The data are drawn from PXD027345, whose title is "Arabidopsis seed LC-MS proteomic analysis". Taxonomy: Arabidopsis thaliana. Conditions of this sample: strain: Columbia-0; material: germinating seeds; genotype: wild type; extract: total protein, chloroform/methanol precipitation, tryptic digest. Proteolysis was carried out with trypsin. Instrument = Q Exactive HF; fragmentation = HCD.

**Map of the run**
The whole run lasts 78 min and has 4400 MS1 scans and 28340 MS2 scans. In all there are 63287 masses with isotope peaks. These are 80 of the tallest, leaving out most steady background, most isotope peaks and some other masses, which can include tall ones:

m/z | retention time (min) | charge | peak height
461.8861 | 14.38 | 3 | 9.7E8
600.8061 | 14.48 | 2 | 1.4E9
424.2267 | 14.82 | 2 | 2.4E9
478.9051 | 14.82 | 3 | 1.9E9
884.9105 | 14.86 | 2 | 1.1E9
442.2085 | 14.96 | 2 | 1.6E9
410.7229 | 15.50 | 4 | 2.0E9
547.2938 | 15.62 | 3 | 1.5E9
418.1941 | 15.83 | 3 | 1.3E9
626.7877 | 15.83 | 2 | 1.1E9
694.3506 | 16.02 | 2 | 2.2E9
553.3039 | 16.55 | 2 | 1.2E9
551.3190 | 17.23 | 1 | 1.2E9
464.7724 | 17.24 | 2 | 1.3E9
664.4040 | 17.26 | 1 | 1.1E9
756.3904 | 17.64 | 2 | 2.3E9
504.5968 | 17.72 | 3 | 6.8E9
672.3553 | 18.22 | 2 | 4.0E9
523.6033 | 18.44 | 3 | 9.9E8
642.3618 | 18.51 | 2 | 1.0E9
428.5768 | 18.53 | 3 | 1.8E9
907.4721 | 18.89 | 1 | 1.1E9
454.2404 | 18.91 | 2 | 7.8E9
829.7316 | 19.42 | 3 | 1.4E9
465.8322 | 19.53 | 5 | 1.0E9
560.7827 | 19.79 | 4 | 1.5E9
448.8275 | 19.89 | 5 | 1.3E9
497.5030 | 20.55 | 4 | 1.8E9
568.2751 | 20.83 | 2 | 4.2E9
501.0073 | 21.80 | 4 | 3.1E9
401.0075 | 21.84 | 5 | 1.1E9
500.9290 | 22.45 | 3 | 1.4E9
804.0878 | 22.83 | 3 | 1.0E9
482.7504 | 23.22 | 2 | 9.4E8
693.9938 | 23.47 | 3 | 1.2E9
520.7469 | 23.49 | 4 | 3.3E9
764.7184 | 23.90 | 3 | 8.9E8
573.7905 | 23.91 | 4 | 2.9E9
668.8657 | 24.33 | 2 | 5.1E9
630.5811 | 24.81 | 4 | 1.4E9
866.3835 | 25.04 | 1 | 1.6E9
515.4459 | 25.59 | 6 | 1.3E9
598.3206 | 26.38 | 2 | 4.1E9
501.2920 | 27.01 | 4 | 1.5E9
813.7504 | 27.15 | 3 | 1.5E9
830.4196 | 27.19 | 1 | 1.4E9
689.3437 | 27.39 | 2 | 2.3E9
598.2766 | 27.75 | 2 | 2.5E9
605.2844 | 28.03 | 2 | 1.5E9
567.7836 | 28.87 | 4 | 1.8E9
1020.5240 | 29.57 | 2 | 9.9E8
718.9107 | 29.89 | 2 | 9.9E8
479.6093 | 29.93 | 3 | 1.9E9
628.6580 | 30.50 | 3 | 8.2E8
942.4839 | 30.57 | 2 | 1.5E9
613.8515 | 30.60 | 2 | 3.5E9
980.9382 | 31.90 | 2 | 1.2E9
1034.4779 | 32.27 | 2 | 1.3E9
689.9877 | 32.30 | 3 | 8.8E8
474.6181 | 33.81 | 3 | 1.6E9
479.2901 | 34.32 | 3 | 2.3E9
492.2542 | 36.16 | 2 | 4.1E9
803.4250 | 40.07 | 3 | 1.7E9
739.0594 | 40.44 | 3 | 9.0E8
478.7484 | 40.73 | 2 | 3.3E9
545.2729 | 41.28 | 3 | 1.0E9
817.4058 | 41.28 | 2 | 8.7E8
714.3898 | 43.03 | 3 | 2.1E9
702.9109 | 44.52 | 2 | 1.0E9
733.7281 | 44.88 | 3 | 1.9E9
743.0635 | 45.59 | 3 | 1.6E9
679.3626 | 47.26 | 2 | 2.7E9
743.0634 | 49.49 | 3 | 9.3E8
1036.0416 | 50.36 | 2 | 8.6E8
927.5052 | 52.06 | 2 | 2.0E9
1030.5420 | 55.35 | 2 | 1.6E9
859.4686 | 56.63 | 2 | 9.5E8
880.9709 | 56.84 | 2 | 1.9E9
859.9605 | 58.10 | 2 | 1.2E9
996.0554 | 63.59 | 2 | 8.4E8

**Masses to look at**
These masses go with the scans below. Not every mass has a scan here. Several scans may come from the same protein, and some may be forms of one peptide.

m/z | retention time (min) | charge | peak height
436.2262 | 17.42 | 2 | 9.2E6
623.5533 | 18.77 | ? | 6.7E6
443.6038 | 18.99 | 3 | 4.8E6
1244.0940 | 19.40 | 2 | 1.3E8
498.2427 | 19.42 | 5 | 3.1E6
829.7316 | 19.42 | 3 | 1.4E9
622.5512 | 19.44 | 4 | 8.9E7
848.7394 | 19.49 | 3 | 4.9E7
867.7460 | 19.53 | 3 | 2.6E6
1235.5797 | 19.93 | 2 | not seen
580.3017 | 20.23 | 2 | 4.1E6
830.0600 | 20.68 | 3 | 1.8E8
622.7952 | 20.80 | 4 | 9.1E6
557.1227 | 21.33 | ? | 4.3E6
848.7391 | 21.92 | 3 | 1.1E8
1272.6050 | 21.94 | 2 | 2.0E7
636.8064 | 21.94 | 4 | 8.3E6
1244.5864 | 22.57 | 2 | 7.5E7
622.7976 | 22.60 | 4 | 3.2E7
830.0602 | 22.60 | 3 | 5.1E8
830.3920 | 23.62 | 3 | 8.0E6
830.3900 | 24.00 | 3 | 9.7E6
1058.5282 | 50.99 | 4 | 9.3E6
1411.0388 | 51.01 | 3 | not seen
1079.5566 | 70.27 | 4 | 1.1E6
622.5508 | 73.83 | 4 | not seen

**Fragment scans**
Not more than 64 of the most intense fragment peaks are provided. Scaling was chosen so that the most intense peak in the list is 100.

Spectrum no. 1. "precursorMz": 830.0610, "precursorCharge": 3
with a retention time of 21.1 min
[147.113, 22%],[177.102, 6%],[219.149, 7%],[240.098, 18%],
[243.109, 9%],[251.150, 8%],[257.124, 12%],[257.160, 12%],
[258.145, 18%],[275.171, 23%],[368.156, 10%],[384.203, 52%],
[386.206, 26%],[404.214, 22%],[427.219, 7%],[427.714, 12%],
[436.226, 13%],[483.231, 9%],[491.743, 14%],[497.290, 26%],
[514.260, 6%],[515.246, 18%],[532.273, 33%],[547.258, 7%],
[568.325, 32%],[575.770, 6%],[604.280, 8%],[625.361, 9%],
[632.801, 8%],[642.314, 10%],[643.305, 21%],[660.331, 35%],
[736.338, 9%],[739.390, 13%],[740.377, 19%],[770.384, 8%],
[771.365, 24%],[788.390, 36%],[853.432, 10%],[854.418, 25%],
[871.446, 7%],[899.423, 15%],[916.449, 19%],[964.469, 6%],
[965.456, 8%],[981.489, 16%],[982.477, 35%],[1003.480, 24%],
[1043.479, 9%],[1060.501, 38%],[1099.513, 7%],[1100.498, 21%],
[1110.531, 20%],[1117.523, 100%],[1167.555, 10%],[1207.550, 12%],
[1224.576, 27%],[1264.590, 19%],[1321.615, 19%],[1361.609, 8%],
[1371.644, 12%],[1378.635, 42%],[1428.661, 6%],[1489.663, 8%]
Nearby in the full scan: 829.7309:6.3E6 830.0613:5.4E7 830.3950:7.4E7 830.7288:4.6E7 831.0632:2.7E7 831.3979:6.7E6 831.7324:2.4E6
Proposed sequence: VFHLAGN[+0.9840]NQQGGFGGSQQQQEQK
Certainty: 0.40
Close rivals: VFHLAGNN[+0.9840]QQGGFGGSQQQQEQK (confidence 0.35); VFHLAGNNQ[+0.9840]QGGFGGSQQQQEQK (confidence 0.20)
Annotated peaks for the first candidate:
| m/z | ion |
|---|---|
| 147.113 | y1 |
| 219.149 | a2 |
| 243.109 | int. NQ |
| 251.150 | int. HL |
| 257.124 | int. QQ |
| 257.160 | y2-H2O |
| 258.145 | y2-NH3 |
| 275.171 | y2 |
| 384.203 | b3 |
| 386.206 | y3-H2O |
| 404.214 | y3 |
| 427.714 | b8^2+ |
| 483.231 | b9-NH3^2+ |
| 491.743 | b9^2+ |
| 497.290 | b4 |
| 514.260 | y4-H2O |
| 515.246 | y4-NH3 |
| 532.273 | y4 |
| 547.258 | b10-NH3^2+ |
| 568.325 | b5 |
| 575.770 | b11-NH3^2+ |
| 604.280 | b12-NH3^2+ |
| 632.801 | y11^2+ |
| 643.305 | y5-NH3 |
| 660.331 | y5 |
| 740.377 | b7 |
| 770.384 | y6-H2O |
| 771.365 | y6-NH3 |
| 788.390 | y6 |
| 854.418 | b8 |
| 899.423 | y7-NH3 |
| 916.449 | y7 |
| 964.469 | b9-H2O |
| 965.456 | b9-NH3 |
| 982.477 | b9 |
| 1003.480 | y8 |
| 1043.479 | y9-NH3 |
| 1060.501 | y9 |
| 1099.513 | y10-H2O |
| 1100.498 | y10-NH3 |
| 1110.531 | b10 |
| 1117.523 | y10 |
| 1167.555 | b11 |
| 1207.550 | b12-NH3 |
| 1224.576 | b12 |
| 1264.590 | y11 |
| 1321.615 | y12 |
| 1361.609 | y13-NH3 |
| 1371.644 | b13 |
| 1378.635 | y13 |
| 1428.661 | b14 |
| 1489.663 | y14-NH3 |

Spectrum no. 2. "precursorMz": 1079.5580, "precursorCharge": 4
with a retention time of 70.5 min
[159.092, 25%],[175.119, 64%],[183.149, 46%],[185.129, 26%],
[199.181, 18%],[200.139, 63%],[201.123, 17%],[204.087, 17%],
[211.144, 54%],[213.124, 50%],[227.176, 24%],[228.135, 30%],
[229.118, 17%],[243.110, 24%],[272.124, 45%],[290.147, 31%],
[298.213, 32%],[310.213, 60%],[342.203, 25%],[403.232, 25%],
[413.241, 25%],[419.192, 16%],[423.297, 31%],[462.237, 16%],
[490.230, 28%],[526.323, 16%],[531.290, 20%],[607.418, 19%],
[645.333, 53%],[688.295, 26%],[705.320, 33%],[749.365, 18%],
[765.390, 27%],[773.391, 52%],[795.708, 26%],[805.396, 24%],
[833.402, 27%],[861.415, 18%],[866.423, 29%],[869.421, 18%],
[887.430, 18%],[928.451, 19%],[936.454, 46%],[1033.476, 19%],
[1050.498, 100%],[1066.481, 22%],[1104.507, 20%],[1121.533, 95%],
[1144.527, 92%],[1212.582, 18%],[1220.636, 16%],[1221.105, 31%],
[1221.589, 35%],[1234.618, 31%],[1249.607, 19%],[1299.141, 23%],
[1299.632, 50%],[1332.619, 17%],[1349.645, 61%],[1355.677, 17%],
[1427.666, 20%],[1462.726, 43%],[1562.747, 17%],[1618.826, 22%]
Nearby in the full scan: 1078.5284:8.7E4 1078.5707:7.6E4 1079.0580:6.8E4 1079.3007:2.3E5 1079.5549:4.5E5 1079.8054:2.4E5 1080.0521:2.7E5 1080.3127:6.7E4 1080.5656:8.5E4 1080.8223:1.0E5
Proposed sequence: GDVFANTPGSAHWIYNSGEQPLVIIALLDIANYQNQLDR isolated at M+2
Certainty: 0.85
Annotated peaks:
| m/z | ion |
|---|---|
| 159.092 | imm W |
| 175.119 | y1 |
| 183.149 | int. PL-CO |
| 185.129 | int. IA |
| 199.181 | int. II-CO |
| 201.123 | int. LD-CO |
| 211.144 | int. PL |
| 227.176 | int. II |
| 229.118 | int. LD |
| 243.110 | int. QN |
| 272.124 | b3 |
| 290.147 | y2 |
| 298.213 | int. IIA |
| 310.213 | int. PLV |
| 342.203 | int. LLD |
| 403.232 | y3 |
| 413.241 | int. ALLD |
| 419.192 | b4 |
| 423.297 | int. PLVI |
| 462.237 | a5 |
| 490.230 | b5 |
| 531.290 | y4 |
| 607.418 | int. PLVIIA |
| 645.333 | y5 |
| 688.295 | b7-NH3 |
| 705.320 | b7 |
| 773.391 | y6 |
| 936.454 | y7 |
| 1033.476 | y8-NH3 |
| 1050.498 | y8 |
| 1066.481 | b20^2+ |
| 1104.507 | y9-NH3 |
| 1121.533 | y9 |
| 1234.618 | y10 |
| 1332.619 | y11-NH3 |
| 1349.645 | y11 |
| 1462.726 | y12 |

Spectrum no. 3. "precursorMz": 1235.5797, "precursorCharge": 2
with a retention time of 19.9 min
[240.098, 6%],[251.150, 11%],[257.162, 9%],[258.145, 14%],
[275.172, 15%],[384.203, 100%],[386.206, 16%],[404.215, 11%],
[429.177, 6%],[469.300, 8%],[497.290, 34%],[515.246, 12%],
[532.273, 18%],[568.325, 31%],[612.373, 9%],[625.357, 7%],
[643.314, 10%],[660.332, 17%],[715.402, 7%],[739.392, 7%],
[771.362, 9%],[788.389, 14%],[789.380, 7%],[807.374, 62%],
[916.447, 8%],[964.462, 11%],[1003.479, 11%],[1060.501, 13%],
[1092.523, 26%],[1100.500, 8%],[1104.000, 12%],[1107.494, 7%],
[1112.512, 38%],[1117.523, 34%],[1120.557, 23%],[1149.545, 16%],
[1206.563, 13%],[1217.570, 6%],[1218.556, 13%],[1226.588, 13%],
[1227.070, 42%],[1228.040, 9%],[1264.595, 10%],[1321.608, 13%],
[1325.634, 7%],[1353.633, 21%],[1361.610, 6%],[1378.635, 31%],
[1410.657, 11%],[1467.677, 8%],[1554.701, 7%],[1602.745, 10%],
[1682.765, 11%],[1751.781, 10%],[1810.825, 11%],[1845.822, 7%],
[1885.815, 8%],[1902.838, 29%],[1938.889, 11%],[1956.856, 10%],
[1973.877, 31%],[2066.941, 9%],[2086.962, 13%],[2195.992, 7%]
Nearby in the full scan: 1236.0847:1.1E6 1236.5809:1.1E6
Proposed sequence: VFHLAGNN[-17.0265]QQGGFGGSQQQQEQK
Certainty: 0.45
Close rivals: VFHLAGNNQ[-17.0265]QGGFGGSQQQQEQK (confidence 0.20); VFHLAGNNQQ[-17.0265]GGFGGSQQQQEQK (confidence 0.05)
Annotated peaks for the first candidate:
| m/z | ion |
|---|---|
| 251.150 | int. HL |
| 257.162 | y2-H2O |
| 258.145 | y2-NH3 |
| 275.172 | y2 |
| 384.203 | b3 |
| 386.206 | y3-H2O |
| 404.215 | y3 |
| 497.290 | b4 |
| 515.246 | y4-NH3 |
| 532.273 | y4 |
| 568.325 | b5 |
| 660.332 | y5 |
| 739.392 | b7 |
| 771.362 | y6-NH3 |
| 788.389 | y6 |
| 916.447 | y7 |
| 964.462 | b9 |
| 1003.479 | y8 |
| 1060.501 | y9 |
| 1092.523 | b10 |
| 1100.500 | y10-NH3 |
| 1104.000 | y21-NH3^2+ |
| 1112.512 | y21^2+ |
| 1117.523 | y10 |
| 1149.545 | b11 |
| 1206.563 | b12 |
| 1227.070 | precursor-NH3^2+ |
| 1264.595 | y11 |
| 1321.608 | y12 |
| 1325.634 | a13 |
| 1353.633 | b13 |
| 1361.610 | y13-NH3 |
| 1378.635 | y13 |
| 1410.657 | b14 |
| 1467.677 | b15 |
| 1554.701 | b16 |
| 1682.765 | b17 |
| 1810.825 | b18 |
| 1845.822 | y17 |
| 1885.815 | y18-NH3 |
| 1902.838 | y18 |
| 1938.889 | b19 |
| 1956.856 | y19-NH3 |
| 1973.877 | y19 |
| 2066.941 | b20 |
| 2086.962 | y20 |
| 2195.992 | b21 |

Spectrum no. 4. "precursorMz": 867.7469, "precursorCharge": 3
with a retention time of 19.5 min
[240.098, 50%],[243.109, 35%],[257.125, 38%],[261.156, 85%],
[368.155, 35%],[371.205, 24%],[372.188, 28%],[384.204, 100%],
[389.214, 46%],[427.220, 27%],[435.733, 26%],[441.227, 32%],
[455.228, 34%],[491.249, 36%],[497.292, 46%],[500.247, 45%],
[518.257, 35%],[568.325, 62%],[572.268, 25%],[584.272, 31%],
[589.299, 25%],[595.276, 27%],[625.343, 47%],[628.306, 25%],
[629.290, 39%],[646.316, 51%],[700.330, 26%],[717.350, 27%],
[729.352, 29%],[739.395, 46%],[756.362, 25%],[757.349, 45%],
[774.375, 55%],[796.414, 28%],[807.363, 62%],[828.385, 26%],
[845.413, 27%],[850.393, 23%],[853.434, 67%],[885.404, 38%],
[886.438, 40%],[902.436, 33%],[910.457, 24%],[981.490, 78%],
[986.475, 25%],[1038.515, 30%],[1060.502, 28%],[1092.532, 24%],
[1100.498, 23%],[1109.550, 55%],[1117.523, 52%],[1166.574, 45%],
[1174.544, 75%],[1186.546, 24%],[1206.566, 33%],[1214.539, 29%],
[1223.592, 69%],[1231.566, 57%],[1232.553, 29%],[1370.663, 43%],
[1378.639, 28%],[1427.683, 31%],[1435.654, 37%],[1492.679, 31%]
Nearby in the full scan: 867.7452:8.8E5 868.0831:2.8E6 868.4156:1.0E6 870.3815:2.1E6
Proposed sequence: VFHLAGNNQQGGFGGSQQQQEQKN
Certainty: 0.99
Annotated peaks:
| m/z | ion |
|---|---|
| 243.109 | int. NQ |
| 257.125 | int. QQ |
| 261.156 | y2 |
| 371.205 | y3-H2O |
| 372.188 | y3-NH3 |
| 384.204 | b3 |
| 389.214 | y3 |
| 427.220 | b8^2+ |
| 491.249 | b9^2+ |
| 497.292 | b4 |
| 500.247 | y4-H2O |
| 518.257 | y4 |
| 568.325 | b5 |
| 625.343 | b6 |
| 628.306 | y5-H2O |
| 629.290 | y5-NH3 |
| 646.316 | y5 |
| 739.395 | b7 |
| 756.362 | y6-H2O |
| 757.349 | y6-NH3 |
| 774.375 | y6 |
| 853.434 | b8 |
| 885.404 | y7-NH3 |
| 902.436 | y7 |
| 981.490 | b9 |
| 1092.532 | b10-NH3 |
| 1100.498 | y9-NH3 |
| 1109.550 | b10 |
| 1117.523 | y9 |
| 1166.574 | b11 |
| 1174.544 | y10 |
| 1206.566 | b12-NH3 |
| 1214.539 | y11-NH3 |
| 1223.592 | b12 |
| 1231.566 | y11 |
| 1370.663 | b13 |
| 1378.639 | y12 |
| 1427.683 | b14 |
| 1435.654 | y13 |
| 1492.679 | y14 |

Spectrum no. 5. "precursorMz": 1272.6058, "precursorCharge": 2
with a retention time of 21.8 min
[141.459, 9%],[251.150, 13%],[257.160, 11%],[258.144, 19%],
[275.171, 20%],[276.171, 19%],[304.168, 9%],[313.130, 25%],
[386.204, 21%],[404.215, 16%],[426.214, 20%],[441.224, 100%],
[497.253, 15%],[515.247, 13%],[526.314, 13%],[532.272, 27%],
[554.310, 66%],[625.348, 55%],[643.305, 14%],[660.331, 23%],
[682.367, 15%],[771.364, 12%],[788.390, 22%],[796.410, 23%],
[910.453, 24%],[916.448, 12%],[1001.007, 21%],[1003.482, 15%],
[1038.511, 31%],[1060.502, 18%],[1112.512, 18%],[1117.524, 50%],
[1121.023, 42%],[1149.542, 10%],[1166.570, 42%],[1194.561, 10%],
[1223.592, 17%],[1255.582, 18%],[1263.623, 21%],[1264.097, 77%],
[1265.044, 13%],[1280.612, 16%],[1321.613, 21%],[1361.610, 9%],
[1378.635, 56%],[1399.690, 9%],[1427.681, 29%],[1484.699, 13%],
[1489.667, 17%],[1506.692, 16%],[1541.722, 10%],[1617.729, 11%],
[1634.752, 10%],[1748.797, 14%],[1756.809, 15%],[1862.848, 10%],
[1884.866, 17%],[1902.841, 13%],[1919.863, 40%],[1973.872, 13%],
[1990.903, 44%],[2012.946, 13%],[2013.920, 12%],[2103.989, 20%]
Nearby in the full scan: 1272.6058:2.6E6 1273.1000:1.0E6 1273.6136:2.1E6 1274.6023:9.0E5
Compared with scan 4, this peptide measures about 57.02 Da lighter. Shifted by that mass: that scan's b7 to 682.367 (b6 here), b8 to 796.410 (b7 here), b12 to 1166.570 (b10 here), y9 to 1060.502, y10 to 1117.524.
Proposed sequence: [+57.0215]-VFHLAGNNQQGGFGGSQQQQEQK
Certainty: 0.90
Annotated peaks:
| m/z | ion |
|---|---|
| 251.150 | int. HL |
| 257.160 | y2-H2O |
| 258.144 | y2-NH3 |
| 275.171 | y2 |
| 276.171 | a2 |
| 304.168 | b2 |
| 386.204 | y3-H2O |
| 404.215 | y3 |
| 441.224 | b3 |
| 515.247 | y4-NH3 |
| 526.314 | a4 |
| 532.272 | y4 |
| 554.310 | b4 |
| 625.348 | b5 |
| 643.305 | y5-NH3 |
| 660.331 | y5 |
| 682.367 | b6 |
| 771.364 | b15^2+ |
| 788.390 | y6 |
| 796.410 | b7 |
| 910.453 | b8 |
| 916.448 | y7 |
| 1003.482 | y8 |
| 1038.511 | b9 |
| 1060.502 | y9 |
| 1112.512 | y21-NH3^2+ |
| 1117.524 | y10 |
| 1121.023 | y21^2+ |
| 1149.542 | b10-NH3 |
| 1166.570 | b10 |
| 1194.561 | y22^2+ |
| 1223.592 | b11 |
| 1264.097 | precursor-NH3^2+ |
| 1280.612 | b12 |
| 1321.613 | y12 |
| 1361.610 | y13-NH3 |
| 1378.635 | y13 |
| 1399.690 | a13 |
| 1427.681 | b13 |
| 1484.699 | b14 |
| 1489.667 | y14-NH3 |
| 1506.692 | y14 |
| 1541.722 | b15 |
| 1617.729 | y15-NH3 |
| 1634.752 | y15 |
| 1748.797 | y16 |
| 1756.809 | b17 |
| 1862.848 | y17 |
| 1884.866 | b18 |
| 1902.841 | y18-NH3 |
| 1919.863 | y18 |
| 1973.872 | y19-NH3 |
| 1990.903 | y19 |
| 2012.946 | b19 |
| 2103.989 | y20 |

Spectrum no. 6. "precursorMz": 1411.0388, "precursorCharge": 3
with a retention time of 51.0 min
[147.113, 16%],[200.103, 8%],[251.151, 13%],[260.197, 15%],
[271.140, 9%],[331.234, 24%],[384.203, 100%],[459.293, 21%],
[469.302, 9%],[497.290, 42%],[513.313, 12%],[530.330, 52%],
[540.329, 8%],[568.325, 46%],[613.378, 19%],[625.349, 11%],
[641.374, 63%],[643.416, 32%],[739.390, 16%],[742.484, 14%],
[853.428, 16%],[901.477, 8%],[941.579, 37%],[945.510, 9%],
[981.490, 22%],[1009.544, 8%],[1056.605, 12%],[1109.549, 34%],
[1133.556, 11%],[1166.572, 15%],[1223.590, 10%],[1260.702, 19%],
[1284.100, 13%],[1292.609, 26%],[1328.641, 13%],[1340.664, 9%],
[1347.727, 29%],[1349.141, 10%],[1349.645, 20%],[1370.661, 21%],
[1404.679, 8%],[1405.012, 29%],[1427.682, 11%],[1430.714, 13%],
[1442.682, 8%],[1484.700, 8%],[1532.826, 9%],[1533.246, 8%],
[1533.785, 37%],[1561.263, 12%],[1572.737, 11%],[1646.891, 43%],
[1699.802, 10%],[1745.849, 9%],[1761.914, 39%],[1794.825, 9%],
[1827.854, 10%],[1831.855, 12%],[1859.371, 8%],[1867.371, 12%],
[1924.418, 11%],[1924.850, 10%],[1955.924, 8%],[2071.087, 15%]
Proposed sequence: VFHLAGNNQQGGFGGSQQQQEQKN[+0.9840]LWSGFDAQVIAQALK isolated at M+1
Certainty: 0.90
Annotated peaks:
| m/z | ion |
|---|---|
| 147.113 | y1 |
| 200.103 | int. AQ |
| 251.151 | int. HL |
| 260.197 | y2 |
| 271.140 | int. AQA |
| 331.234 | y3 |
| 384.203 | b3 |
| 459.293 | y4 |
| 497.290 | b4 |
| 530.330 | y5 |
| 540.329 | a5 |
| 568.325 | b5 |
| 625.349 | b6 |
| 643.416 | y6 |
| 739.390 | b7 |
| 742.484 | y7 |
| 853.428 | b8 |
| 941.579 | y9 |
| 945.510 | y17^2+ |
| 981.490 | b9 |
| 1009.544 | y18^2+ |
| 1056.605 | y10 |
| 1109.549 | b10 |
| 1166.572 | b11 |
| 1223.590 | b12 |
| 1260.702 | y12 |
| 1292.609 | b24^2+ |
| 1347.727 | y13 |
| 1349.141 | b25^2+ |
| 1349.645 | b25^2+ 13C |
| 1370.661 | b13 |
| 1405.012 | precursor-NH3^3+ |
| 1427.682 | b14 |
| 1430.714 | y26^2+ |
| 1484.700 | b15 |
| 1561.263 | y29^2+ |
| 1646.891 | y15 |
| 1699.802 | b17 |
| 1761.914 | y16 |
| 1827.854 | b18 |
| 1955.924 | b19 |

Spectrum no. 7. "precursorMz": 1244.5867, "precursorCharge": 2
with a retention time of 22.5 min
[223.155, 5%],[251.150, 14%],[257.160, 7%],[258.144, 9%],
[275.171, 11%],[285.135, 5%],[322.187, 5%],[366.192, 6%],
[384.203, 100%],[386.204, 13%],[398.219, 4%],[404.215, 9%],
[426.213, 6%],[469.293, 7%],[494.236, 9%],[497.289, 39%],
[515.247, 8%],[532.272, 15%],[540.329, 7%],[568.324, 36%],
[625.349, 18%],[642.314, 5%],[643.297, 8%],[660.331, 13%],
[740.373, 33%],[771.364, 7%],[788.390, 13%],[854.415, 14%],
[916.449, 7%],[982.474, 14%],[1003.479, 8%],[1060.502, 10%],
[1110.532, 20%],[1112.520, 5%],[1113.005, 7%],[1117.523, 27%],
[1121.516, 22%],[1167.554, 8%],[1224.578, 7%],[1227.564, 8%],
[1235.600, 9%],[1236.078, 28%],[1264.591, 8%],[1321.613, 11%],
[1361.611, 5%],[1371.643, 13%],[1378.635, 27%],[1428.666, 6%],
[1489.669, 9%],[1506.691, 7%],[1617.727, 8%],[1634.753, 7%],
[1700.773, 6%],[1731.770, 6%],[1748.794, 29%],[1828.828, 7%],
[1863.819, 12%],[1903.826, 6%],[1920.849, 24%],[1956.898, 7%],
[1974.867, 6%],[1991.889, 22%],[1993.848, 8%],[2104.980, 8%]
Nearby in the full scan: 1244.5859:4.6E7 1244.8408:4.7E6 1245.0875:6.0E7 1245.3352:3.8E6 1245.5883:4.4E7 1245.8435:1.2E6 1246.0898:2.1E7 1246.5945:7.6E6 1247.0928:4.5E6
Against scan 5, this peptide measures about 56.04 Da lighter. Shared peaks include scan 5's y8, y9, y10, y12, y13, y14, y15 and y16. Shifted by that mass: scan 5's b7 to 740.373, b8 to 854.415, b9 to 982.474, b10 to 1110.532, b11 to 1167.554.
Proposed sequence: VFHLAGN[+0.9840]NQQGGFGGSQQQQEQK
Certainty: 0.98
Annotated peaks:
| m/z | ion |
|---|---|
| 223.155 | int. HL-CO |
| 251.150 | int. HL |
| 257.160 | y2-H2O |
| 258.144 | y2-NH3 |
| 275.171 | y2 |
| 285.135 | int. FH |
| 322.187 | int. HLA |
| 366.192 | b3-H2O |
| 384.203 | b3 |
| 386.204 | y3-H2O |
| 398.219 | int. FHL |
| 404.215 | y3 |
| 469.293 | a4 |
| 497.289 | b4 |
| 515.247 | y4-NH3 |
| 532.272 | y4 |
| 540.329 | a5 |
| 568.324 | b5 |
| 625.349 | b6 |
| 660.331 | y5 |
| 740.373 | b7 |
| 771.364 | y6-NH3 |
| 788.390 | y6 |
| 854.415 | b8 |
| 916.449 | y7 |
| 982.474 | b9 |
| 1003.479 | y8 |
| 1060.502 | y9 |
| 1110.532 | b10 |
| 1112.520 | y21-H2O^2+ |
| 1113.005 | y21-NH3^2+ |
| 1117.523 | y10 |
| 1121.516 | y21^2+ |
| 1167.554 | b11 |
| 1224.578 | b12 |
| 1236.078 | precursor-NH3^2+ |
| 1264.591 | y11 |
| 1321.613 | y12 |
| 1361.611 | y13-NH3 |
| 1371.643 | b13 |
| 1378.635 | y13 |
| 1428.666 | b14 |
| 1489.669 | y14-NH3 |
| 1506.691 | y14 |
| 1617.727 | y15-NH3 |
| 1634.753 | y15 |
| 1700.773 | b17 |
| 1731.770 | y16-NH3 |
| 1748.794 | y16 |
| 1828.828 | b18 |
| 1863.819 | y17 |
| 1903.826 | y18-NH3 |
| 1920.849 | y18 |
| 1956.898 | b19 |
| 1974.867 | y19-NH3 |
| 1991.889 | y19 |
| 2104.980 | y20 |

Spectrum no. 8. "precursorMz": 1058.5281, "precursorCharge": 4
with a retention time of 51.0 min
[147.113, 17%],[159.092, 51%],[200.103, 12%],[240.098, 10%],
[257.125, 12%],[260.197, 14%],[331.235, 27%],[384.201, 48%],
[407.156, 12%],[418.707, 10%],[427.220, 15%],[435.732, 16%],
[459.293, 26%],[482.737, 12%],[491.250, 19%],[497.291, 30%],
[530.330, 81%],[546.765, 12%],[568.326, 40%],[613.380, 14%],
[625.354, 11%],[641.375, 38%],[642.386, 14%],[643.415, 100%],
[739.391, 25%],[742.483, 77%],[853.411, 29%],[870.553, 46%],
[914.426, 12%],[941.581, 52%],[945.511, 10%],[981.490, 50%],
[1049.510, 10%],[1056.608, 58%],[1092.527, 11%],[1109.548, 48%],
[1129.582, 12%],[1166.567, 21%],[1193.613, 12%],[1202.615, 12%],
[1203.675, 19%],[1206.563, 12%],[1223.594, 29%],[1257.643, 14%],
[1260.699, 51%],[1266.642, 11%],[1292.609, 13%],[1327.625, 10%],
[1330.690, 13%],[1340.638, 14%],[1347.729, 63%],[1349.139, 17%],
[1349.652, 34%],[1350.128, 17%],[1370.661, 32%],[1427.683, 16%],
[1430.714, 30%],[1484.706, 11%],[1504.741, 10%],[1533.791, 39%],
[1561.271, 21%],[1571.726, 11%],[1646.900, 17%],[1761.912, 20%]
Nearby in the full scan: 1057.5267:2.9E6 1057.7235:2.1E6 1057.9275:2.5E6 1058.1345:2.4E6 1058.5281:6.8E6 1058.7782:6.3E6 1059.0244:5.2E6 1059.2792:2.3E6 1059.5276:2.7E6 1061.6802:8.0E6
Proposed sequence: VFHLAGNNQQGGFGGSQQQQEQKN[+0.9840]LWSGFDAQVIAQALK isolated at M+1
Certainty: 0.85
Close rivals: VFHLAGNNQQGGFGGSQQQQ[+0.9840]EQKNLWSGFDAQVIAQALK isolated at M+1 (confidence 0.05)
Annotated peaks for the first candidate:
| m/z | ion |
|---|---|
| 147.113 | y1 |
| 159.092 | imm W |
| 200.103 | int. AQ |
| 257.125 | int. QQ |
| 260.197 | y2 |
| 331.235 | y3 |
| 384.201 | b3 |
| 407.156 | int. SGFD |
| 418.707 | b8-NH3^2+ |
| 427.220 | b8^2+ |
| 459.293 | y4 |
| 482.737 | b9-NH3^2+ |
| 491.250 | b9^2+ |
| 497.291 | b4 |
| 530.330 | y5 |
| 546.765 | b10-NH3^2+ |
| 568.326 | b5 |
| 643.415 | y6 |
| 739.391 | b7 |
| 742.483 | y7 |
| 914.426 | b18^2+ |
| 941.581 | y9 |
| 945.511 | y17^2+ |
| 981.490 | b9 |
| 1056.608 | y10 |
| 1092.527 | b10-NH3 |
| 1109.548 | b10 |
| 1129.582 | y20-NH3^2+ |
| 1166.567 | b11 |
| 1193.613 | y21-NH3^2+ |
| 1203.675 | y11 |
| 1206.563 | b12-NH3 |
| 1223.594 | b12 |
| 1257.643 | y22-NH3^2+ |
| 1260.699 | y12 |
| 1292.609 | b24^2+ |
| 1330.690 | y13-NH3 |
| 1340.638 | b25-NH3^2+ |
| 1347.729 | y13 |
| 1349.139 | b25^2+ |
| 1349.652 | b25^2+ 13C |
| 1370.661 | b13 |
| 1427.683 | b14 |
| 1430.714 | y26^2+ |
| 1484.706 | b15 |
| 1561.271 | y29^2+ |
| 1571.726 | b16 |
| 1646.900 | y15 |
| 1761.912 | y16 |

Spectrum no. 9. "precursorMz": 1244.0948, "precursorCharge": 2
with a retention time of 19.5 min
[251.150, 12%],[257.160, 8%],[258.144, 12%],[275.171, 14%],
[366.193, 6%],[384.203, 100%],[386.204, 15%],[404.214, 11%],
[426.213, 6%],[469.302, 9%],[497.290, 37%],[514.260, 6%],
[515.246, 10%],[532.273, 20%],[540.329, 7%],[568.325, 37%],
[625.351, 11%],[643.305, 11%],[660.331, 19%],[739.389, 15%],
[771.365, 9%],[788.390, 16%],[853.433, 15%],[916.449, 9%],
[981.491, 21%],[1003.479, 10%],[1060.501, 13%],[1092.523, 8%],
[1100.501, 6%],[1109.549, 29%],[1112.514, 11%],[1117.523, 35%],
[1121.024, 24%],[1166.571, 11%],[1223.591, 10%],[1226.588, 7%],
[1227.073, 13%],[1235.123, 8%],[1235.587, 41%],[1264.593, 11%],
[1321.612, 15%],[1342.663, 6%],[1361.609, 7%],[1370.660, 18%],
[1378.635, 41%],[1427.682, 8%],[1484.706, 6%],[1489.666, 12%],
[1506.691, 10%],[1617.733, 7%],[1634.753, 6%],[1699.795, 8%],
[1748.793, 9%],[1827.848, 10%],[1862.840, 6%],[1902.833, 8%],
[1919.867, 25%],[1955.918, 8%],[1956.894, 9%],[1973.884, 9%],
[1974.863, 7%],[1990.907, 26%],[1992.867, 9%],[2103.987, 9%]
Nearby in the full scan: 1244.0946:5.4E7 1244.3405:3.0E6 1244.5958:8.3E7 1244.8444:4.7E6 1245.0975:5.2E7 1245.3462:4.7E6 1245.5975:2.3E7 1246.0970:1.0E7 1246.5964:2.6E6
Compared with scan 5, the neutral mass is about 57.02 Da lighter. The peaks in common include that scan's y14, y15, y16, y17, y18, y19, y20 and y21^2+. Shifted by that mass: that scan's b3 to 384.203, b4 to 497.290, b5 to 568.325, b6 to 625.351, b7 to 739.389.
Proposed sequence: VFHLAGNNQQGGFGGSQQQQEQK
Certainty: 0.99
Annotated peaks:
| m/z | ion |
|---|---|
| 251.150 | int. HL |
| 257.160 | y2-H2O |
| 258.144 | y2-NH3 |
| 275.171 | y2 |
| 366.193 | b3-H2O |
| 384.203 | b3 |
| 386.204 | y3-H2O |
| 404.214 | y3 |
| 497.290 | b4 |
| 514.260 | y4-H2O |
| 515.246 | y4-NH3 |
| 532.273 | y4 |
| 540.329 | a5 |
| 568.325 | b5 |
| 625.351 | b6 |
| 643.305 | y5-NH3 |
| 660.331 | y5 |
| 739.389 | b7 |
| 771.365 | y6-NH3 |
| 788.390 | y6 |
| 853.433 | b8 |
| 916.449 | y7 |
| 981.491 | b9 |
| 1003.479 | y8 |
| 1060.501 | y9 |
| 1092.523 | b10-NH3 |
| 1100.501 | y10-NH3 |
| 1109.549 | b10 |
| 1112.514 | y21-NH3^2+ |
| 1117.523 | y10 |
| 1121.024 | y21^2+ |
| 1166.571 | b11 |
| 1223.591 | b12 |
| 1235.587 | precursor-NH3^2+ |
| 1264.593 | y11 |
| 1321.612 | y12 |
| 1342.663 | a13 |
| 1361.609 | y13-NH3 |
| 1370.660 | b13 |
| 1378.635 | y13 |
| 1427.682 | b14 |
| 1484.706 | b15 |
| 1489.666 | y14-NH3 |
| 1506.691 | y14 |
| 1617.733 | y15-NH3 |
| 1634.753 | y15 |
| 1699.795 | b17 |
| 1748.793 | y16 |
| 1827.848 | b18 |
| 1862.840 | y17 |
| 1902.833 | y18-NH3 |
| 1919.867 | y18 |
| 1955.918 | b19 |
| 1973.884 | y19-NH3 |
| 1990.907 | y19 |
| 2103.987 | y20 |

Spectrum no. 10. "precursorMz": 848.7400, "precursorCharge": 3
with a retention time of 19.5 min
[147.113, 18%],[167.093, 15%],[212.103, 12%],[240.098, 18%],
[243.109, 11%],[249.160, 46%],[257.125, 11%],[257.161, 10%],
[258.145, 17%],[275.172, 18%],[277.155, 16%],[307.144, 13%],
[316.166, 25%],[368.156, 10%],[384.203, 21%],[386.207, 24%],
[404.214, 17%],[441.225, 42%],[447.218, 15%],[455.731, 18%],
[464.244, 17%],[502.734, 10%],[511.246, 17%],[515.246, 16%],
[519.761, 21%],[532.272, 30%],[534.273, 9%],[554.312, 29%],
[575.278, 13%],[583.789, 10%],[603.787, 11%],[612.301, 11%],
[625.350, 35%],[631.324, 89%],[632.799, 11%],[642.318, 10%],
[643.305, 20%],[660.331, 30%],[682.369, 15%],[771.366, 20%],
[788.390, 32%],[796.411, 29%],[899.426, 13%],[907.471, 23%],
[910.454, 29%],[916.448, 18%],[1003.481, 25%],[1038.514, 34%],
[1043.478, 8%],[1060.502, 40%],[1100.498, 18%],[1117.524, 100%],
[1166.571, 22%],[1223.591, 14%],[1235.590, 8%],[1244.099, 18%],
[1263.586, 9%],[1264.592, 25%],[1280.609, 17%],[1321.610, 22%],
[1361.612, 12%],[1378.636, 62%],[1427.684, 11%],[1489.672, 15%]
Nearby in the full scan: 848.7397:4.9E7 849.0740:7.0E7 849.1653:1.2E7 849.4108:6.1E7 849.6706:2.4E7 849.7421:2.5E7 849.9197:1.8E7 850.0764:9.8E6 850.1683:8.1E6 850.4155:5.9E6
Proposed sequence: [+57.0215]-VFHLAGNNQQGGFGGSQQQQEQK
Certainty: 0.50
Close rivals: VFH[+57.0215]LAGNNQQGGFGGSQQQQEQK (confidence 0.25)
Annotated peaks for the first candidate:
| m/z | ion |
|---|---|
| 147.113 | y1 |
| 243.109 | int. NQ |
| 257.125 | int. QQ |
| 257.161 | y2-H2O |
| 258.145 | y2-NH3 |
| 275.172 | y2 |
| 386.207 | y3-H2O |
| 404.214 | y3 |
| 441.225 | b3 |
| 447.218 | b8-NH3^2+ |
| 455.731 | b8^2+ |
| 511.246 | b9-NH3^2+ |
| 515.246 | y4-NH3 |
| 519.761 | b9^2+ |
| 532.272 | y4 |
| 554.312 | b4 |
| 575.278 | b10-NH3^2+ |
| 583.789 | b10^2+ |
| 603.787 | b11-NH3^2+ |
| 612.301 | b11^2+ |
| 625.350 | b5 |
| 632.799 | y11^2+ |
| 642.318 | y5-H2O |
| 643.305 | y5-NH3 |
| 660.331 | y5 |
| 682.369 | b6 |
| 771.366 | b15^2+ |
| 788.390 | y6 |
| 796.411 | b7 |
| 899.426 | y7-NH3 |
| 910.454 | b8 |
| 916.448 | y7 |
| 1003.481 | y8 |
| 1038.514 | b9 |
| 1043.478 | y9-NH3 |
| 1060.502 | y9 |
| 1100.498 | y10-NH3 |
| 1117.524 | y10 |
| 1166.571 | b10 |
| 1223.591 | b11 |
| 1263.586 | b12-NH3 |
| 1264.592 | y11 |
| 1280.609 | b12 |
| 1321.610 | y12 |
| 1361.612 | y13-NH3 |
| 1378.636 | y13 |
| 1427.684 | b13 |
| 1489.672 | y14-NH3 |

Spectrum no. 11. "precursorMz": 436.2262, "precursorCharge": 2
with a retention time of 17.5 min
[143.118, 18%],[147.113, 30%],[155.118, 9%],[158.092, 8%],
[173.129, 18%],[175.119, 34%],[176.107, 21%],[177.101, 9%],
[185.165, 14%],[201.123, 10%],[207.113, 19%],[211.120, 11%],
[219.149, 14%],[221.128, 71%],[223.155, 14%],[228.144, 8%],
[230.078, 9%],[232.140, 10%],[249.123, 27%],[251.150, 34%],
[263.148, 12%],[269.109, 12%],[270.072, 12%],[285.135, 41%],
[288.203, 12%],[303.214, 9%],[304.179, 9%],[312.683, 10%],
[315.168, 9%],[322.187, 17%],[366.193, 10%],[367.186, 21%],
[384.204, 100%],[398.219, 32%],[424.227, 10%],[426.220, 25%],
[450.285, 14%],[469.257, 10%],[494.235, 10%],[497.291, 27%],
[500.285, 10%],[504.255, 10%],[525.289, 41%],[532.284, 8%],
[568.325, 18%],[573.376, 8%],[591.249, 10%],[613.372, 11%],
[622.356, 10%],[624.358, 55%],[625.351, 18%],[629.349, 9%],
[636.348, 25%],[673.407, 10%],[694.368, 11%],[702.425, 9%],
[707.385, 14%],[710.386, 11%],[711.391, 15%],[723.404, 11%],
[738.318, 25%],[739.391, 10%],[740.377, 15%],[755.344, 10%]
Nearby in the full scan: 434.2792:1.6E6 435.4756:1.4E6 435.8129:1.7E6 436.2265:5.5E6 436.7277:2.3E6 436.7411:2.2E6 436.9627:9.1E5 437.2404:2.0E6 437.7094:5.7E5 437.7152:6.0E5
Against scan 9, this peptide measures about 1615.74 Da lighter. Recurring here: that scan's b3, b4, b5, b6 and b7.
Proposed sequence: VFHLAGNN
Certainty: 0.95
Annotated peaks:
| m/z | ion |
|---|---|
| 219.149 | a2 |
| 230.078 | y2-NH3 |
| 366.193 | b3-H2O |
| 384.204 | b3 |
| 497.291 | b4 |
| 568.325 | b5 |
| 625.351 | b6 |
| 739.391 | b7 |
| 755.344 | y7-NH3 |

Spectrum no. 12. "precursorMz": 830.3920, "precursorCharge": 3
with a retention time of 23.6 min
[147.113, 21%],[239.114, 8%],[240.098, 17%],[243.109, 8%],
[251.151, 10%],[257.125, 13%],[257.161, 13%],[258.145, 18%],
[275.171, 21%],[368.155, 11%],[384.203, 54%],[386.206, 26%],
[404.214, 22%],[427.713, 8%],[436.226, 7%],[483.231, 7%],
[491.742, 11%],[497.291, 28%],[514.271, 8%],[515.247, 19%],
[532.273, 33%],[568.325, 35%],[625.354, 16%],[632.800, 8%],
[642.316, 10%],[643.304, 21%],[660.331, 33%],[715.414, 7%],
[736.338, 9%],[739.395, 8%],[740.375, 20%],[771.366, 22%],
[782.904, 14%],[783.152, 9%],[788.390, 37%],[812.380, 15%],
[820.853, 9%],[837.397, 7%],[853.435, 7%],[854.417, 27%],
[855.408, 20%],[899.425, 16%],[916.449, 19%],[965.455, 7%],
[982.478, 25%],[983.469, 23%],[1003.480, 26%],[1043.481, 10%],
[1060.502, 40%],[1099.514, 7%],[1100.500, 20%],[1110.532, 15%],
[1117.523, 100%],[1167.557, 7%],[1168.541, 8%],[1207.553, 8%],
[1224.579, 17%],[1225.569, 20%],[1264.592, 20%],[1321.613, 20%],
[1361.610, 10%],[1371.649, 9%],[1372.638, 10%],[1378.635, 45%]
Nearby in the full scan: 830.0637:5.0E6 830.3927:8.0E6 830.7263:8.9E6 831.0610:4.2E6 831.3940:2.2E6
Proposed sequence: VFHLAGN[+0.9840]NQQGGFGGSQQQQEQK isolated at M+1
Certainty: 0.90
Annotated peaks:
| m/z | ion |
|---|---|
| 147.113 | y1 |
| 243.109 | int. NQ |
| 251.151 | int. HL |
| 257.125 | int. QQ |
| 257.161 | y2-H2O |
| 258.145 | y2-NH3 |
| 275.171 | y2 |
| 384.203 | b3 |
| 386.206 | y3-H2O |
| 404.214 | y3 |
| 427.713 | b8^2+ |
| 483.231 | b9-NH3^2+ |
| 491.742 | b9^2+ |
| 497.291 | b4 |
| 515.247 | y4-NH3 |
| 532.273 | y4 |
| 568.325 | b5 |
| 632.800 | y11^2+ |
| 642.316 | y5-H2O |
| 643.304 | y5-NH3 |
| 660.331 | y5 |
| 740.375 | b7 |
| 771.366 | y6-NH3 |
| 788.390 | y6 |
| 837.397 | b8-NH3 |
| 854.417 | b8 |
| 899.425 | y7-NH3 |
| 916.449 | y7 |
| 965.455 | b9-NH3 |
| 982.478 | b9 |
| 1003.480 | y8 |
| 1043.481 | y9-NH3 |
| 1060.502 | y9 |
| 1099.514 | y10-H2O |
| 1100.500 | y10-NH3 |
| 1110.532 | b10 |
| 1117.523 | y10 |
| 1167.557 | b11 |
| 1207.553 | b12-NH3 |
| 1224.579 | b12 |
| 1264.592 | y11 |
| 1321.613 | y12 |
| 1361.610 | y13-NH3 |
| 1371.649 | b13 |
| 1378.635 | y13 |

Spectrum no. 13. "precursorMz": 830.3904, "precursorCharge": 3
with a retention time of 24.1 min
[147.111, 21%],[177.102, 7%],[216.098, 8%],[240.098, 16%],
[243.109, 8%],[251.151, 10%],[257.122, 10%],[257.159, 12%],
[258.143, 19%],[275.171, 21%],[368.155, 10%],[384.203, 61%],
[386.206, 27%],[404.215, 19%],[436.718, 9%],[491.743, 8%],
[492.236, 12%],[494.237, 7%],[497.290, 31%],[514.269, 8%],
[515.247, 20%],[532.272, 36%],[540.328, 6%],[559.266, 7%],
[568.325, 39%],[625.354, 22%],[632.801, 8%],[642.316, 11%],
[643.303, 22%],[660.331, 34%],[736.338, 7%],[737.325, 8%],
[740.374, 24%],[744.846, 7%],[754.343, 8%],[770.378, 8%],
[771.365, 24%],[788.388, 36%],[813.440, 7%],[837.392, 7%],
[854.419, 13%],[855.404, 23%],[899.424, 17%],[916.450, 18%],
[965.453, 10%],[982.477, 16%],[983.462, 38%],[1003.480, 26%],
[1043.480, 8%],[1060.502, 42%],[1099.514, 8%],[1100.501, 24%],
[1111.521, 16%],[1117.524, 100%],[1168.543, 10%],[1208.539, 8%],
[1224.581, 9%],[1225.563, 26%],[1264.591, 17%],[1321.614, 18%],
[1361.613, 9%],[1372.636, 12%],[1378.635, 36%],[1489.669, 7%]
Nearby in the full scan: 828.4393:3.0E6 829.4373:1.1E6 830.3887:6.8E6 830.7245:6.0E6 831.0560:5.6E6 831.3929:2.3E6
Proposed sequence: VFHLAGN[+0.9840]N[+0.9840]QQGGFGGSQQQQEQK
Certainty: 0.45
Close rivals: VFHLAGN[+0.9840]NQQ[+0.9840]GGFGGSQQQQEQK (confidence 0.35); VFHLAGN[+0.9840]NQ[+0.9840]QGGFGGSQQQQEQK (confidence 0.15)
Annotated peaks for the first candidate:
| m/z | ion |
|---|---|
| 147.111 | y1 |
| 216.098 | int. SQ |
| 243.109 | int. QGG |
| 251.151 | int. HL |
| 257.122 | int. QQ |
| 258.143 | y2-NH3 |
| 275.171 | y2 |
| 384.203 | b3 |
| 386.206 | y3-H2O |
| 404.215 | y3 |
| 492.236 | b9^2+ |
| 497.290 | b4 |
| 514.269 | y4-H2O |
| 515.247 | y4-NH3 |
| 532.272 | y4 |
| 540.328 | a5 |
| 559.266 | y10^2+ |
| 568.325 | b5 |
| 625.354 | b6 |
| 632.801 | y11^2+ |
| 642.316 | y5-H2O |
| 643.303 | y5-NH3 |
| 660.331 | y5 |
| 740.374 | b7 |
| 744.846 | y14-H2O^2+ |
| 770.378 | y6-H2O |
| 771.365 | y6-NH3 |
| 788.388 | y6 |
| 837.392 | b8-H2O |
| 855.404 | b8 |
| 899.424 | y7-NH3 |
| 916.450 | y7 |
| 965.453 | b9-H2O |
| 983.462 | b9 |
| 1003.480 | y8 |
| 1043.480 | b20^2+ |
| 1060.502 | y9 |
| 1099.514 | y10-H2O |
| 1100.501 | y10-NH3 |
| 1111.521 | b10 |
| 1117.524 | y10 |
| 1168.543 | b11 |
| 1208.539 | b12-NH3 |
| 1225.563 | b12 |
| 1264.591 | y11 |
| 1321.614 | y12 |
| 1361.613 | y13-NH3 |
| 1372.636 | b13 |
| 1378.635 | y13 |
| 1489.669 | y14-NH3 |

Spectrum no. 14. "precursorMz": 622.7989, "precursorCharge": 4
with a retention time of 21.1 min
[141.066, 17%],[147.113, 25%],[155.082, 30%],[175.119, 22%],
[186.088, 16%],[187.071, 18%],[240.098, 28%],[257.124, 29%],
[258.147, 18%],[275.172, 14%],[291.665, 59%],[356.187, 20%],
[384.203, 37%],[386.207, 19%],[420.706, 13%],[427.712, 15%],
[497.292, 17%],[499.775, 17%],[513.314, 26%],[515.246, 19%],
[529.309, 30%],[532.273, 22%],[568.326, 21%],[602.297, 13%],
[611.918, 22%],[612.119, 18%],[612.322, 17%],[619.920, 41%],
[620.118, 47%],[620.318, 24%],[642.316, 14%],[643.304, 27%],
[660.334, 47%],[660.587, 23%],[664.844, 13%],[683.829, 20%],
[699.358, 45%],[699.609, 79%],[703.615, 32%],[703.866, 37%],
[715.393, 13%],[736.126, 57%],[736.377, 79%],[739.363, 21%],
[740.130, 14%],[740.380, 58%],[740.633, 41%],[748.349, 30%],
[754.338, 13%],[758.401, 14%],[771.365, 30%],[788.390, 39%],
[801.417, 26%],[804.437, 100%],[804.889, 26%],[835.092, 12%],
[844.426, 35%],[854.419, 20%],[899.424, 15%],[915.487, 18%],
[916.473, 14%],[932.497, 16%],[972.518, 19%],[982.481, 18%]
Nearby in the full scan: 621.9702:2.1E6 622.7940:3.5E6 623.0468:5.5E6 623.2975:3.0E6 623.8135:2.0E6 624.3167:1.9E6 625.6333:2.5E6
Same neutral mass as scan 7, at another charge. Shared peaks include that scan's b5, b7, b8, b9, y2, y4, y5 and y6.
Proposed sequence: VFHLAGN[+0.9840]NQQGGFGGSQQQQEQK
Certainty: 0.80
Close rivals: VFHLAGNN[+0.9840]QQGGFGGSQQQQEQK (confidence 0.20)
Annotated peaks for the first candidate:
| m/z | ion |
|---|---|
| 147.113 | y1 |
| 258.147 | y2-NH3 |
| 275.172 | y2 |
| 384.203 | b3 |
| 386.207 | y3-H2O |
| 427.712 | b8^2+ |
| 497.292 | b4 |
| 515.246 | y4-NH3 |
| 532.273 | y4 |
| 568.326 | b5 |
| 642.316 | y5-H2O |
| 643.304 | y5-NH3 |
| 660.334 | y5 |
| 740.380 | b7 |
| 771.365 | y6-NH3 |
| 788.390 | y6 |
| 854.419 | b8 |
| 899.424 | y7-NH3 |
| 982.481 | b9 |

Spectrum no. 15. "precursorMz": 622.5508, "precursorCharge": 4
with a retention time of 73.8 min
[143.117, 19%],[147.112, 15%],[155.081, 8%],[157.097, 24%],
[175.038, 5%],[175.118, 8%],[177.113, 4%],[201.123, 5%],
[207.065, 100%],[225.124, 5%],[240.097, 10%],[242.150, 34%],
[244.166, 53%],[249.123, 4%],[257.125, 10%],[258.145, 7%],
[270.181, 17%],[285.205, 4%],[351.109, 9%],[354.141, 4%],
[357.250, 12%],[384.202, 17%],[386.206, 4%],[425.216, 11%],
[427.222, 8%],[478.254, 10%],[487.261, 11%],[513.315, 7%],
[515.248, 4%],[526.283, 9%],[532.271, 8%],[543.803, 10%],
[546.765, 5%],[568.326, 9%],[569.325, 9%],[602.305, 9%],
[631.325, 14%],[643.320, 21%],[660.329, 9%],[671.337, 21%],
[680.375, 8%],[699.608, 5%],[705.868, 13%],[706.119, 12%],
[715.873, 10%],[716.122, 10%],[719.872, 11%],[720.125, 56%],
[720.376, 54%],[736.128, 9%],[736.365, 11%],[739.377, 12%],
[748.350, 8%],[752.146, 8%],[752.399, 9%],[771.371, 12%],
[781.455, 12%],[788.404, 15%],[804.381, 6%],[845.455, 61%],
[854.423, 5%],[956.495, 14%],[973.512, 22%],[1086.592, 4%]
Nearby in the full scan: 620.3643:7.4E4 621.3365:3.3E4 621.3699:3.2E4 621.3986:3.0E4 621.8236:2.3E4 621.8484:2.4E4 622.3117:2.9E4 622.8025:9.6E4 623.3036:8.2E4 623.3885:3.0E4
The same neutral mass as scan 9, at another charge, but 54 min later. Recurring here: scan 9's b3, b5, b7, y4, y5 and y6.
Proposed sequence: VFHLAGNNQQGGFGGSQQQQEQK
Certainty: 0.90
Annotated peaks:
| m/z | ion |
|---|---|
| 147.112 | y1 |
| 258.145 | y2-NH3 |
| 384.202 | b3 |
| 386.206 | y3-H2O |
| 427.222 | b8^2+ |
| 515.248 | y4-NH3 |
| 532.271 | y4 |
| 546.765 | b10-NH3^2+ |
| 568.326 | b5 |
| 660.329 | y5 |
| 739.377 | b7 |
| 771.371 | y6-NH3 |
| 788.404 | y6 |

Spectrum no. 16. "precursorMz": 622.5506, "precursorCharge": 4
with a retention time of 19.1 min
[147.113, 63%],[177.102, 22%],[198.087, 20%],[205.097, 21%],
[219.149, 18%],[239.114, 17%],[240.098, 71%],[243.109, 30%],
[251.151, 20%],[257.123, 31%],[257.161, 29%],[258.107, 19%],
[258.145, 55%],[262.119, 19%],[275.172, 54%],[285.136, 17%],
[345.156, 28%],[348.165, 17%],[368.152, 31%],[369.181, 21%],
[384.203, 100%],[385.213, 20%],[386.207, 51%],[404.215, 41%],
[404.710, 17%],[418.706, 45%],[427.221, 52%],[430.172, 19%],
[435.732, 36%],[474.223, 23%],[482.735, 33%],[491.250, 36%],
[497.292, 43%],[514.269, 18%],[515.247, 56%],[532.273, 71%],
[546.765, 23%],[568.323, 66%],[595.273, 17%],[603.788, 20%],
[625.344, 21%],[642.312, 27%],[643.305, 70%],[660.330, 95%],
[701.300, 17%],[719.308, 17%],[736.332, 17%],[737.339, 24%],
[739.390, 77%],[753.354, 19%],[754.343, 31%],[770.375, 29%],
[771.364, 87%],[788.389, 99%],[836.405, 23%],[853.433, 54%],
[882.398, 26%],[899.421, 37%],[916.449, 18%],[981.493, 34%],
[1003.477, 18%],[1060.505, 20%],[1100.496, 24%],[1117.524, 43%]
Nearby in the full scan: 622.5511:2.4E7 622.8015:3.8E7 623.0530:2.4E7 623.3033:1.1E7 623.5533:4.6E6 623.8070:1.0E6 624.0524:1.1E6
The same precursor as scan 15, but 55 min earlier. Shared peaks include scan 15's b3, b5, b7, b8^2+, y1, y4, y5 and y6.
Proposed sequence: VFHLAGNNQQGGFGGSQQQQEQK
Certainty: 0.99
Annotated peaks:
| m/z | ion |
|---|---|
| 147.113 | y1 |
| 177.102 | int. GF-CO |
| 205.097 | int. GF |
| 219.149 | a2 |
| 240.098 | int. QE-H2O |
| 243.109 | int. NQ |
| 251.151 | int. HL |
| 257.123 | int. QQ |
| 257.161 | y2-H2O |
| 258.107 | int. QE |
| 258.145 | y2-NH3 |
| 262.119 | int. GGF |
| 275.172 | y2 |
| 285.136 | int. FH |
| 384.203 | b3 |
| 386.207 | y3-H2O |
| 404.215 | y3 |
| 418.706 | b8-NH3^2+ |
| 427.221 | b8^2+ |
| 482.735 | b9-NH3^2+ |
| 491.250 | b9^2+ |
| 497.292 | b4 |
| 515.247 | y4-NH3 |
| 532.273 | y4 |
| 546.765 | b10-NH3^2+ |
| 568.323 | b5 |
| 603.788 | b12-NH3^2+ |
| 625.344 | b6 |
| 643.305 | y5-NH3 |
| 660.330 | y5 |
| 739.390 | b7 |
| 770.375 | y6-H2O |
| 771.364 | y6-NH3 |
| 788.389 | y6 |
| 836.405 | b8-NH3 |
| 853.433 | b8 |
| 899.421 | y7-NH3 |
| 916.449 | y7 |
| 981.493 | b9 |
| 1003.477 | y8 |
| 1060.505 | y9 |
| 1100.496 | y10-NH3 |
| 1117.524 | y10 |

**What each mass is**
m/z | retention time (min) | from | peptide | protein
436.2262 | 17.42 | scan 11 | VFHLAGNN | CRC
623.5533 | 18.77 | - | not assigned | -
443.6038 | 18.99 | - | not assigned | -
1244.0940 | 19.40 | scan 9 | VFHLAGNNQQGGFGGSQQQQEQK | CRC
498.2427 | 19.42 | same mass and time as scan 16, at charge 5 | VFHLAGNNQQGGFGGSQQQQEQK | CRC
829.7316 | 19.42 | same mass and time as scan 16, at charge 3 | VFHLAGNNQQGGFGGSQQQQEQK | CRC
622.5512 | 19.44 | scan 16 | VFHLAGNNQQGGFGGSQQQQEQK | CRC
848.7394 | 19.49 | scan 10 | [+57.0215]-VFHLAGNNQQGGFGGSQQQQEQK (only a guess) | CRC, if the peptide is right
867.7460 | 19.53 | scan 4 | VFHLAGNNQQGGFGGSQQQQEQKN | CRC
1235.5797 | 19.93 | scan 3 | VFHLAGNN[-17.0265]QQGGFGGSQQQQEQK (only a guess) | CRC, if the peptide is right
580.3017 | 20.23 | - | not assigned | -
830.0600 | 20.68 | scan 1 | VFHLAGN[+0.9840]NQQGGFGGSQQQQEQK (site uncertain) | CRC
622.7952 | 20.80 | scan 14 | VFHLAGN[+0.9840]NQQGGFGGSQQQQEQK (site uncertain) | CRC
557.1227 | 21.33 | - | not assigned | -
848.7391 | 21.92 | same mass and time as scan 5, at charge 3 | [+57.0215]-VFHLAGNNQQGGFGGSQQQQEQK | CRC
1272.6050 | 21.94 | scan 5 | [+57.0215]-VFHLAGNNQQGGFGGSQQQQEQK | CRC
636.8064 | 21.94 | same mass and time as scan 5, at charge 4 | [+57.0215]-VFHLAGNNQQGGFGGSQQQQEQK | CRC
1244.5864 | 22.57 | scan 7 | VFHLAGN[+0.9840]NQQGGFGGSQQQQEQK | CRC
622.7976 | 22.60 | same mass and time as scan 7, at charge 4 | VFHLAGN[+0.9840]NQQGGFGGSQQQQEQK | CRC
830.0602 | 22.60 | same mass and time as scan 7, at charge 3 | VFHLAGN[+0.9840]NQQGGFGGSQQQQEQK | CRC
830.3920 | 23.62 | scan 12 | VFHLAGN[+0.9840]NQQGGFGGSQQQQEQK isolated at M+1 | CRC
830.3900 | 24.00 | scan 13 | VFHLAGN[+0.9840]N[+0.9840]QQGGFGGSQQQQEQK (site uncertain) | CRC
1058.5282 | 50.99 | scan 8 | VFHLAGNNQQGGFGGSQQQQEQKN[+0.9840]LWSGFDAQVIAQALK isolated at M+1 | CRC
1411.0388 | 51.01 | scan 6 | VFHLAGNNQQGGFGGSQQQQEQKN[+0.9840]LWSGFDAQVIAQALK isolated at M+1 | CRC
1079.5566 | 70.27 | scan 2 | GDVFANTPGSAHWIYNSGEQPLVIIALLDIANYQNQLDR isolated at M+2 | CRC
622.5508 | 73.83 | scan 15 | VFHLAGNNQQGGFGGSQQQQEQK | CRC

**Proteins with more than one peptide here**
- Scans 1, 2, 4, 5, 6, 7, 8, 9, 11, 12, 13, 14, 15 and 16: 5 peptides of 12S seed storage protein CRC (CRC, Q96318). These scans cover residues 202-240 and 244-282 of its 524 residues. Scans 3 and 10 may belong here too.